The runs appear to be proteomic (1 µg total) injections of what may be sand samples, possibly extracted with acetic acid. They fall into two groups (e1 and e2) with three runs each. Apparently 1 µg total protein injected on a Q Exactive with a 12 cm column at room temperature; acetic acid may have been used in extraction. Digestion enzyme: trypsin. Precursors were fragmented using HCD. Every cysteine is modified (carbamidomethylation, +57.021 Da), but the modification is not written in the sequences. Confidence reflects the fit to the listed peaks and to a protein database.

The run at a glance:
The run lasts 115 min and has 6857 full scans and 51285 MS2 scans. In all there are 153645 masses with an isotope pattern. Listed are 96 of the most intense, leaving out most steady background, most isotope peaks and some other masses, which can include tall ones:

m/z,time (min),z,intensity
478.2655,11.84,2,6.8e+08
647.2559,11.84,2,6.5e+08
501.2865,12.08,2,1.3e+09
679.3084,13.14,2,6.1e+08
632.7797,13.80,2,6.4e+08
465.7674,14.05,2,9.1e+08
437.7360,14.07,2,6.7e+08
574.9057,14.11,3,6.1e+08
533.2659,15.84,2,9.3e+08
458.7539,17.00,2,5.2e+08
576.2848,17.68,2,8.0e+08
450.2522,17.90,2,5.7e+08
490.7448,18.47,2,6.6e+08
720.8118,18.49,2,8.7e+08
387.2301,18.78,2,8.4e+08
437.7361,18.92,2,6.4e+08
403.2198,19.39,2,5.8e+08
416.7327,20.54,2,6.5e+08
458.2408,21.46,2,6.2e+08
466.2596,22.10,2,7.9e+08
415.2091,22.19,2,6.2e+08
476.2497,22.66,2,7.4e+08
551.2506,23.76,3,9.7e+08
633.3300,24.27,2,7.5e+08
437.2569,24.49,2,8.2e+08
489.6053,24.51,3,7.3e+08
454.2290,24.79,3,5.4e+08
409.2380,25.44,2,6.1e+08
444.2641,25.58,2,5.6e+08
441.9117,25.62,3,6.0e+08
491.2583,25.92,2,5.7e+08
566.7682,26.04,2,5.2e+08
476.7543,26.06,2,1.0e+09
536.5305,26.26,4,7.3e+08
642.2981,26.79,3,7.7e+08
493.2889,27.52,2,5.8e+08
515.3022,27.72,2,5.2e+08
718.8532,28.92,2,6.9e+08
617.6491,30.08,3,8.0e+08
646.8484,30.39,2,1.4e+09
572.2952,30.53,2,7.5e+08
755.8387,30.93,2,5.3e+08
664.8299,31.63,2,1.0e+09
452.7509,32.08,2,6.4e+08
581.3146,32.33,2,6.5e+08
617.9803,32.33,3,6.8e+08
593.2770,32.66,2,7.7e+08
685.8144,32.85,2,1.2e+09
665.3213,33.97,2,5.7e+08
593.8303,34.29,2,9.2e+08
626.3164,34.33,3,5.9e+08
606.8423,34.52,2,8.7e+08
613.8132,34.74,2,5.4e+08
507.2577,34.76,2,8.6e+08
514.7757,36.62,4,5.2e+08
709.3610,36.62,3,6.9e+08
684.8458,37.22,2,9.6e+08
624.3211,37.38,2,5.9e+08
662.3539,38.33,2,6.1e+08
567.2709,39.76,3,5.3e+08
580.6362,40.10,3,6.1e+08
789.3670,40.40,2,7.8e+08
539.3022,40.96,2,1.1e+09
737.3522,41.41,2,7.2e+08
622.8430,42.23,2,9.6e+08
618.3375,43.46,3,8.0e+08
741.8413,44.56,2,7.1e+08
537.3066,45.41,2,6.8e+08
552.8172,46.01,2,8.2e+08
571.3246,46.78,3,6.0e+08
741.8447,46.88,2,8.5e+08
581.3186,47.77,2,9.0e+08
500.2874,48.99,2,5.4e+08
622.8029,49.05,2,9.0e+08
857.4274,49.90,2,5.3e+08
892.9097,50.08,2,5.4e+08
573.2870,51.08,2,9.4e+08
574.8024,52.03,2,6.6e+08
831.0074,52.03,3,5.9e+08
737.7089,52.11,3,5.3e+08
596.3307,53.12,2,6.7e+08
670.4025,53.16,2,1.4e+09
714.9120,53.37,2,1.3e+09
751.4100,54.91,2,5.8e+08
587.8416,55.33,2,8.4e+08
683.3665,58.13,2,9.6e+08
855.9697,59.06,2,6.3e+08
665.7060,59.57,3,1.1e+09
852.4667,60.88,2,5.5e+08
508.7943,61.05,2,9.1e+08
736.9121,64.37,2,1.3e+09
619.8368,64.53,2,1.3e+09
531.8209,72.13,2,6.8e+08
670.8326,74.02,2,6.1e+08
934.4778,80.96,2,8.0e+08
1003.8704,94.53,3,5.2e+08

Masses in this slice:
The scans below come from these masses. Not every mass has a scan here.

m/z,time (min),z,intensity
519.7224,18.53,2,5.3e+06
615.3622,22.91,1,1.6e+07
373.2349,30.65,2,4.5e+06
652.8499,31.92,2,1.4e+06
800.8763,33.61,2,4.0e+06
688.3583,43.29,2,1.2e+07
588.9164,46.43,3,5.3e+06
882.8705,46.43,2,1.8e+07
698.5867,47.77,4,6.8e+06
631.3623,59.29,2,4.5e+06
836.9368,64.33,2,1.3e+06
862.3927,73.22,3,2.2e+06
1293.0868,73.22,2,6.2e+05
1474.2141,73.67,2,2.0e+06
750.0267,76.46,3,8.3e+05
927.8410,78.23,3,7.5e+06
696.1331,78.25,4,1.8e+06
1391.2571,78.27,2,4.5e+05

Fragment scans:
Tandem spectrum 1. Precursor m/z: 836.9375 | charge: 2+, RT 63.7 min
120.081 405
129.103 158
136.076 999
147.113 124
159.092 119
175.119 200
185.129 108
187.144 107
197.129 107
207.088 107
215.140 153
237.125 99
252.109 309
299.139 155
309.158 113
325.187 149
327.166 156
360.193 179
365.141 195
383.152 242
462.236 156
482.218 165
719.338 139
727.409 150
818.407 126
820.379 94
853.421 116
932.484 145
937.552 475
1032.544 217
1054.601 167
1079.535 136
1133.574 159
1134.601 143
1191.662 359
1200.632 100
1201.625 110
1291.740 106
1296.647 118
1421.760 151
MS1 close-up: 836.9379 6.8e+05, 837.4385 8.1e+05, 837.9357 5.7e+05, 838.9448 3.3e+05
Top candidate: HNMVHDLVLYLYR (99%)
Assignments:
| m/z | ion |
|---|---|
| 175.12 | y(1) |
| 727.41 | y(5) |
| 1054.60 | y(8) |
| 1191.66 | y(9) |
| 1421.76 | y(11) |
| 252.11 | b(2) |
| 383.15 | b(3) |
| 482.22 | b(4) |
| 365.14 | b(3)-H2O |
| 136.08 | imm(Y) |

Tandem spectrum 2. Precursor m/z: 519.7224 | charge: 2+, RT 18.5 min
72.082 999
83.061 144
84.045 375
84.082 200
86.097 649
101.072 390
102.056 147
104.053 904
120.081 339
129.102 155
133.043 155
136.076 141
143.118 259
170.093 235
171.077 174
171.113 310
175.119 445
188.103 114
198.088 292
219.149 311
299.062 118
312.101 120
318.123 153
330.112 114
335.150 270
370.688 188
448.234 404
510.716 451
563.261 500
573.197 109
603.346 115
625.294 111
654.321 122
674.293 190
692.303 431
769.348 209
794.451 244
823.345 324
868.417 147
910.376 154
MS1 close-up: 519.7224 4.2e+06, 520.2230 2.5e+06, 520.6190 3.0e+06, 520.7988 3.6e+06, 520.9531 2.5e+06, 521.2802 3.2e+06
Top candidate: QSMEDICR (99%)
Assignments:
| m/z | ion |
|---|---|
| 175.12 | y(1) |
| 335.15 | y(2) |
| 448.23 | y(3) |
| 563.26 | y(4) |
| 692.30 | y(5) |
| 823.35 | y(6) |
| 910.38 | y(7) |
| 318.12 | y(2)-NH3 |
| 674.29 | y(5)-H2O |
| 198.09 | b(2)-H2O |
| 330.11 | b(3)-NH3 |
| 573.20 | b(5)-H2O |
| 101.07 | a(1) |
| 188.10 | a(2) |
| 510.72 | p-H2O²⁺ |
| 84.05 | imm(E-H2O) |
| 86.10 | imm(L/I) |
| 102.06 | imm(E) |
| 104.05 | imm(M) |
| 133.04 | imm(C(cam)) |

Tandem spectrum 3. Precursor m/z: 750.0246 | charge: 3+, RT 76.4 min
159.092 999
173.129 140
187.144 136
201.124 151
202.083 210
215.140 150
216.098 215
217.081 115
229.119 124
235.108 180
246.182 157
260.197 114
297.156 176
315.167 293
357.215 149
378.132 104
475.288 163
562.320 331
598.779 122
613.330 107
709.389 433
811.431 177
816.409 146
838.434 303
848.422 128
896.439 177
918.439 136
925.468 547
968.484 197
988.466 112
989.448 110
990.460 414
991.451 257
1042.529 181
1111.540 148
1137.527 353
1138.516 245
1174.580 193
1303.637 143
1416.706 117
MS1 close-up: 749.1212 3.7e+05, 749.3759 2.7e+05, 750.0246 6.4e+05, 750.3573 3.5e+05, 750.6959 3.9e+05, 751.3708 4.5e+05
Top candidate: KLDGAQFDDFWSEFSTNIK (99%)
Assignments:
| m/z | ion |
|---|---|
| 260.20 | y(2) |
| 475.29 | y(4) |
| 562.32 | y(5) |
| 709.39 | y(6) |
| 838.43 | y(7) |
| 925.47 | y(8) |
| 1111.54 | y(9) |
| 357.22 | b(3) |
| 613.33 | b(6) |
| 990.46 | b(9) |
| 1137.53 | b(10) |
| 201.12 | LD-CO internal |
| 216.10 | TN internal |
| 217.08 | SE internal |
| 229.12 | LD internal |
| 235.11 | FS internal |
| 378.13 | FDD internal |
| 159.09 | imm(W) |

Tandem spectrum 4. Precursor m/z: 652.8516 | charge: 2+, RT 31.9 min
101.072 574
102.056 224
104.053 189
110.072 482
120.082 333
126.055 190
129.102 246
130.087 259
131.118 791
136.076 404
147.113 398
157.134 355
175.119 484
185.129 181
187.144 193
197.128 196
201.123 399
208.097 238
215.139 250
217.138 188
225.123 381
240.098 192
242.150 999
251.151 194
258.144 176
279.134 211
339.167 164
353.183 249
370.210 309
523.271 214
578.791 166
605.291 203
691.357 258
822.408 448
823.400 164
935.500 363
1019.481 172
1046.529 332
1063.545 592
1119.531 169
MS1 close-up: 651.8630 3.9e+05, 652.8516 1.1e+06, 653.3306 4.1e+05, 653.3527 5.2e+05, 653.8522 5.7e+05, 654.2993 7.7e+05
Top candidate: LQQLMNSTLEK (99%)
Assignments:
| m/z | ion |
|---|---|
| 147.11 | y(1) |
| 691.36 | y(6) |
| 822.41 | y(7) |
| 935.50 | y(8) |
| 1063.55 | y(9) |
| 242.15 | b(2) |
| 370.21 | b(3) |
| 129.10 | y(1)-H2O |
| 130.09 | y(1)-NH3 |
| 258.14 | y(2)-H2O |
| 1046.53 | y(9)-NH3 |
| 523.27 | y(9)-H2O²⁺ |
| 225.12 | b(2)-NH3 |
| 353.18 | b(3)-NH3 |
| 187.14 | TL-CO internal |
| 197.13 | TL-H2O internal |
| 215.14 | TL internal |
| 101.07 | imm(Q) |
| 102.06 | imm(E) |
| 104.05 | imm(M) |

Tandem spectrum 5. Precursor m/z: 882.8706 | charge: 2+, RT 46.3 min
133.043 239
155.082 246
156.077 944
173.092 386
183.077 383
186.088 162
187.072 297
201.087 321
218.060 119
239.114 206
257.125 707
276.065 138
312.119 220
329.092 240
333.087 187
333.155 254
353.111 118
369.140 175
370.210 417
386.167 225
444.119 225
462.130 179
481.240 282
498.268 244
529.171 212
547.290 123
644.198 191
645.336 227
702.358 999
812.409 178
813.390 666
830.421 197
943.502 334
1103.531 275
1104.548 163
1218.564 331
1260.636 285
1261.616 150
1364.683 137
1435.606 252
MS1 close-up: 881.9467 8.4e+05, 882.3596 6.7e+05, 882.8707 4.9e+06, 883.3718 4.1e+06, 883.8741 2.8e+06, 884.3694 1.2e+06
Top candidate: EAEGCDCLQGFQLTH (99%)
Assignments:
| m/z | ion |
|---|---|
| 156.08 | y(1) |
| 257.13 | y(2) |
| 370.21 | y(3) |
| 498.27 | y(4) |
| 645.34 | y(5) |
| 702.36 | y(6) |
| 830.42 | y(7) |
| 943.50 | y(8) |
| 1103.53 | y(9) |
| 1218.56 | y(10) |
| 1435.61 | y(12) |
| 201.09 | b(2) |
| 239.11 | y(2)-H2O |
| 481.24 | y(4)-NH3 |
| 812.41 | y(7)-H2O |
| 813.39 | y(7)-NH3 |
| 183.08 | b(2)-H2O |
| 312.12 | b(3)-H2O |
| 369.14 | b(4)-H2O |
| 529.17 | b(5)-H2O |
| 644.20 | b(6)-H2O |
| 173.09 | a(2) |
| 186.09 | QG internal |
| 187.07 | EG internal |
| 218.06 | GC internal |
| 276.07 | CD internal |
| 333.09 | GCD internal |
| 333.16 | QGF internal |
| 462.13 | EGCD internal |
| 133.04 | imm(C(cam)) |

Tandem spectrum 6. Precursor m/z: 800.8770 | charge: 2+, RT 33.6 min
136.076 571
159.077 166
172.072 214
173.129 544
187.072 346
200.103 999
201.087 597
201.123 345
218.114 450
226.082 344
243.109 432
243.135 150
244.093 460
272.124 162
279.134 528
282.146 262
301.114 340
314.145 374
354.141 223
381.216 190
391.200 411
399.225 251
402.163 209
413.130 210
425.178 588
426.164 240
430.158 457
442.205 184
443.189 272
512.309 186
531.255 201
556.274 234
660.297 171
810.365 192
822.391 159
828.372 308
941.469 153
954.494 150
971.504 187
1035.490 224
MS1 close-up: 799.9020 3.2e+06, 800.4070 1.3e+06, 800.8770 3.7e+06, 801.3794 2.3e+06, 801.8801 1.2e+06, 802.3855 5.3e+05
Top candidate: GENEPTTVIEAGNAQA (90%)
Assignments:
| m/z | ion |
|---|---|
| 218.11 | y(2) |
| 531.26 | y(6) |
| 660.30 | y(7) |
| 187.07 | b(2) |
| 301.11 | b(3) |
| 430.16 | b(4) |
| 828.37 | b(8) |
| 941.47 | b(9) |
| 200.10 | y(2)-H2O |
| 201.09 | y(2)-NH3 |
| 272.12 | y(3)-NH3 |
| 443.19 | y(5)-NH3 |
| 413.13 | b(4)-NH3 |
| 810.37 | b(8)-H2O |
| 159.08 | a(2) |
| 402.16 | a(4) |
| 243.11 | AGN internal |
| 314.15 | NAQ internal |
| 399.23 | PTTV internal |
| 512.31 | PTTVI internal |

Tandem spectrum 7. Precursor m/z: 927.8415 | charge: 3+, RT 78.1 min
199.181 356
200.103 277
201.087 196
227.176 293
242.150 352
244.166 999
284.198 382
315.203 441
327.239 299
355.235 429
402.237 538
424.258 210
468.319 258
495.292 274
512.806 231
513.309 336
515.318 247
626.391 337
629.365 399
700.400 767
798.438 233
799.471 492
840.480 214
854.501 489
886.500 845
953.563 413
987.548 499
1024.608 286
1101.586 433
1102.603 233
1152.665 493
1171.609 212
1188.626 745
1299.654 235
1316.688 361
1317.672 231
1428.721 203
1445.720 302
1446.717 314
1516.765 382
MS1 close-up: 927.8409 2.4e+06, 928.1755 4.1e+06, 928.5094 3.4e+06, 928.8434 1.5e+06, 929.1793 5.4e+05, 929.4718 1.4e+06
Top candidate: LLGALSALDVAQIAEQSNTSVANLSAPK (99%)
Assignments:
| m/z | ion |
|---|---|
| 244.17 | y(2) |
| 315.20 | y(3) |
| 402.24 | y(4) |
| 515.32 | y(5) |
| 629.37 | y(6) |
| 700.40 | y(7) |
| 799.47 | y(8) |
| 886.50 | y(9) |
| 987.55 | y(10) |
| 1101.59 | y(11) |
| 1188.63 | y(12) |
| 1316.69 | y(13) |
| 1445.72 | y(14) |
| 1516.77 | y(15) |
| 227.18 | b(2) |
| 284.20 | b(3) |
| 355.24 | b(4) |
| 468.32 | b(5) |
| 626.39 | b(7) |
| 854.50 | b(9) |
| 953.56 | b(10) |
| 1024.61 | b(11) |
| 1152.67 | b(12) |
| 1171.61 | y(12)-NH3 |
| 1299.65 | y(13)-NH3 |
| 199.18 | a(2) |
| 327.24 | a(4) |
| 200.10 | AQ internal |
| 201.09 | AE internal |
| 242.15 | QI internal |
| 1446.72 | y(14)+i |

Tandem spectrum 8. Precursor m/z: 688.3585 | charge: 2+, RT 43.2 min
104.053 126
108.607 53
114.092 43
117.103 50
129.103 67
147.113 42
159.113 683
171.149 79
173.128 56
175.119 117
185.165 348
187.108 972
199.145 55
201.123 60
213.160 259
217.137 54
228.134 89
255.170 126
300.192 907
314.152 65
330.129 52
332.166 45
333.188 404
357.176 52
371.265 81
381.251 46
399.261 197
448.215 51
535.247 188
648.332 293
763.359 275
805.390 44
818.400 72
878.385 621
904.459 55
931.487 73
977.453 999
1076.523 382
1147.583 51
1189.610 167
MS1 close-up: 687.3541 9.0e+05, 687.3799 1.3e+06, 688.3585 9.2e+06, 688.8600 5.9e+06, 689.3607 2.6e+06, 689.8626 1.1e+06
Top candidate: SVLVVDDISDTGR (99%)
Assignments:
| m/z | ion |
|---|---|
| 175.12 | y(1) |
| 333.19 | y(3) |
| 448.22 | y(4) |
| 535.25 | y(5) |
| 648.33 | y(6) |
| 763.36 | y(7) |
| 878.39 | y(8) |
| 977.45 | y(9) |
| 1076.52 | y(10) |
| 1189.61 | y(11) |
| 187.11 | b(2) |
| 300.19 | b(3) |
| 399.26 | b(4) |
| 381.25 | b(4)-H2O |
| 159.11 | a(2) |
| 371.27 | a(4) |
| 171.15 | VV-CO internal |
| 173.13 | IS-CO internal |
| 185.17 | VL-CO internal |
| 199.15 | VV internal |
| 201.12 | IS internal |
| 213.16 | VL internal |
| 330.13 | VDD internal |

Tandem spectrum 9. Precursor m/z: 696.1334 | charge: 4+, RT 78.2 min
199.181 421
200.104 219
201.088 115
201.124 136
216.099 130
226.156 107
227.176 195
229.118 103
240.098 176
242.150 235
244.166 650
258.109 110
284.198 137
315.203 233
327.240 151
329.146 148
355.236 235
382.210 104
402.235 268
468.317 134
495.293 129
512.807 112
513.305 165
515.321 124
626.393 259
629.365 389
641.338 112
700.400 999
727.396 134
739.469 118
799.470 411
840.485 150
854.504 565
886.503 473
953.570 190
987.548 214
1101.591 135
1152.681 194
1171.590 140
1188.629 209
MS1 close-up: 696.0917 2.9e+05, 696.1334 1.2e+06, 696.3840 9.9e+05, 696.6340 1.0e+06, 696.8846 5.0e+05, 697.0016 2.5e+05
Same neutral mass as scan 7, in a different charge state and at about the same time. Shared peaks include that scan's y(5), y(6), y(7), y(8), y(9), y(10), y(11) and y(12).
Top candidate: LLGALSALDVAQIAEQSNTSVANLSAPK (99%)
Assignments:
| m/z | ion |
|---|---|
| 244.17 | y(2) |
| 315.20 | y(3) |
| 402.24 | y(4) |
| 515.32 | y(5) |
| 629.37 | y(6) |
| 700.40 | y(7) |
| 799.47 | y(8) |
| 886.50 | y(9) |
| 987.55 | y(10) |
| 1101.59 | y(11) |
| 1188.63 | y(12) |
| 227.18 | b(2) |
| 284.20 | b(3) |
| 355.24 | b(4) |
| 468.32 | b(5) |
| 626.39 | b(7) |
| 739.47 | b(8) |
| 854.50 | b(9) |
| 953.57 | b(10) |
| 1152.68 | b(12) |
| 226.16 | y(2)-H2O |
| 1171.59 | y(12)-NH3 |
| 199.18 | a(2) |
| 327.24 | a(4) |
| 200.10 | AQ internal |
| 201.09 | AE internal |
| 201.12 | LS internal |
| 216.10 | QS internal |
| 229.12 | LD internal |
| 240.10 | EQ-H2O internal |
| 242.15 | QI internal |
| 258.11 | EQ internal |
| 329.15 | AEQ internal |

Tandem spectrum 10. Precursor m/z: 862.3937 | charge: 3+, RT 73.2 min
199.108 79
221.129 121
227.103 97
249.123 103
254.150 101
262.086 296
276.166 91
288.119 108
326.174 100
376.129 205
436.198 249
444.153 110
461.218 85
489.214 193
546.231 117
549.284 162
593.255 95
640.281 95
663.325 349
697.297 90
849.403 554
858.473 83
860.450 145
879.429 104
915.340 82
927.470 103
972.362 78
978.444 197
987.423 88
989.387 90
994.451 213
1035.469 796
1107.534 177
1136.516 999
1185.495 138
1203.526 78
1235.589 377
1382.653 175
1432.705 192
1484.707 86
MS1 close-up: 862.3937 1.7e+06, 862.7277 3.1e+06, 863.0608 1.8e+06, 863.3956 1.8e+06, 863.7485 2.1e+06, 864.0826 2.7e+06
Top candidate: TCNLGPCEGLTFVTGEWNLCTR (99%)
Assignments:
| m/z | ion |
|---|---|
| 276.17 | y(2) |
| 436.20 | y(3) |
| 549.28 | y(4) |
| 663.33 | y(5) |
| 849.40 | y(6) |
| 978.44 | y(7) |
| 1035.47 | y(8) |
| 1136.52 | y(9) |
| 1235.59 | y(10) |
| 1382.65 | y(11) |
| 262.09 | b(2) |
| 376.13 | b(3) |
| 489.21 | b(4) |
| 546.23 | b(5) |
| 989.39 | b(9) |
| 1203.53 | b(11) |
| 915.34 | b(8)-NH3 |
| 972.36 | b(9)-NH3 |
| 1185.50 | b(11)-H2O |
| 461.22 | a(4) |
| 221.13 | TF-CO internal |
| 249.12 | TF internal |
| 288.12 | TGE internal |
| 444.15 | GPCE internal |

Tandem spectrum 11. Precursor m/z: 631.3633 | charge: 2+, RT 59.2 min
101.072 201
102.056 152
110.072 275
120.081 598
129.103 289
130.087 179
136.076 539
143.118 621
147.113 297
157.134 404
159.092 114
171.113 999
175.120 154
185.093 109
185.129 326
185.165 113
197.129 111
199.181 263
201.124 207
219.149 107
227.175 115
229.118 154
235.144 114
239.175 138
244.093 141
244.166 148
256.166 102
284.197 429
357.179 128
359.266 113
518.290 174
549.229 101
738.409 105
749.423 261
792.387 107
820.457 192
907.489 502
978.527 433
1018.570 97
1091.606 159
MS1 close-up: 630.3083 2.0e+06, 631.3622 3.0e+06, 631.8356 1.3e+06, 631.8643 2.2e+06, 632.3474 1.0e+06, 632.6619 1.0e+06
Top candidate: VALASAFNELVK (99%)
Assignments:
| m/z | ion |
|---|---|
| 147.11 | y(1) |
| 359.27 | y(3) |
| 749.42 | y(6) |
| 820.46 | y(7) |
| 907.49 | y(8) |
| 978.53 | y(9) |
| 1091.61 | y(10) |
| 171.11 | b(2) |
| 284.20 | b(3) |
| 129.10 | y(1)-H2O |
| 130.09 | y(1)-NH3 |
| 143.12 | a(2) |
| 157.13 | AL-CO internal |
| 185.13 | AL internal |
| 244.09 | NE internal |
| 256.17 | ALA internal |
| 357.18 | NEL internal |
| 102.06 | imm(E) |
| 120.08 | imm(F) |

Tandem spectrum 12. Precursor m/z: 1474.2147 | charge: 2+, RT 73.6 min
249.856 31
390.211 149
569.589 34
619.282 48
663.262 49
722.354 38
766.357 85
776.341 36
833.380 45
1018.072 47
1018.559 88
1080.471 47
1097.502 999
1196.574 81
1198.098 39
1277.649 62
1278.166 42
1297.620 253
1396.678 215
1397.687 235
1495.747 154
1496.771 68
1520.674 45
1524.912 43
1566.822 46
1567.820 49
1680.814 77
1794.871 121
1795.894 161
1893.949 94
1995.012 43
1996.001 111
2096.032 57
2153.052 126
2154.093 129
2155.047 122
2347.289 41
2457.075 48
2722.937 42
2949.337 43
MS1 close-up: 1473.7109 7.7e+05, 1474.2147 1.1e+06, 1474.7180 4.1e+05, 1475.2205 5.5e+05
Top candidate: ETAESYLGTTVNNAVVTVPAYFNDSQR with an M+1 precursor (99%)
Assignments:
| m/z | ion |
|---|---|
| 390.21 | y(3) |
| 619.28 | y(5) |
| 766.36 | y(6) |
| 1097.50 | y(9) |
| 1196.57 | y(10) |
| 1297.62 | y(11) |
| 1396.68 | y(12) |
| 1495.75 | y(13) |
| 1566.82 | y(14) |
| 1680.81 | y(15) |
| 1794.87 | y(16) |
| 1893.95 | y(17) |
| 1995.01 | y(18) |
| 2096.03 | y(19) |
| 2153.05 | y(20) |
| 1080.47 | y(9)-NH3 |
| 663.26 | b(6)-H2O |
| 776.34 | b(7)-H2O |
| 833.38 | b(8)-H2O |
| 1397.69 | y(12)+i |
| 1567.82 | y(14)+i |
| 1996.00 | y(18)+i |

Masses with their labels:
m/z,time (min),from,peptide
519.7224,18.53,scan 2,QSMEDICR
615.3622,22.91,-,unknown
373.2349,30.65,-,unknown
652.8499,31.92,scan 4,LQQLMNSTLEK
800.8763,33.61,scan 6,GENEPTTVIEAGNAQA
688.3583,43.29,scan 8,SVLVVDDISDTGR
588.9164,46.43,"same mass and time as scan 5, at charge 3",EAEGCDCLQGFQLTH
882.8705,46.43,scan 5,EAEGCDCLQGFQLTH
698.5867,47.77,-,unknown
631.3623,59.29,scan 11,VALASAFNELVK
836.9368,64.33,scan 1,HNMVHDLVLYLYR
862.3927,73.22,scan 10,TCNLGPCEGLTFVTGEWNLCTR
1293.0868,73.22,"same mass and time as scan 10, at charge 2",TCNLGPCEGLTFVTGEWNLCTR
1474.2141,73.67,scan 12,ETAESYLGTTVNNAVVTVPAYFNDSQR with an M+1 precursor
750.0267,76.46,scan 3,KLDGAQFDDFWSEFSTNIK
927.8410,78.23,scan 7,LLGALSALDVAQIAEQSNTSVANLSAPK
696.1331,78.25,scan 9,LLGALSALDVAQIAEQSNTSVANLSAPK
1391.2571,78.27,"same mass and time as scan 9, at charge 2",LLGALSALDVAQIAEQSNTSVANLSAPK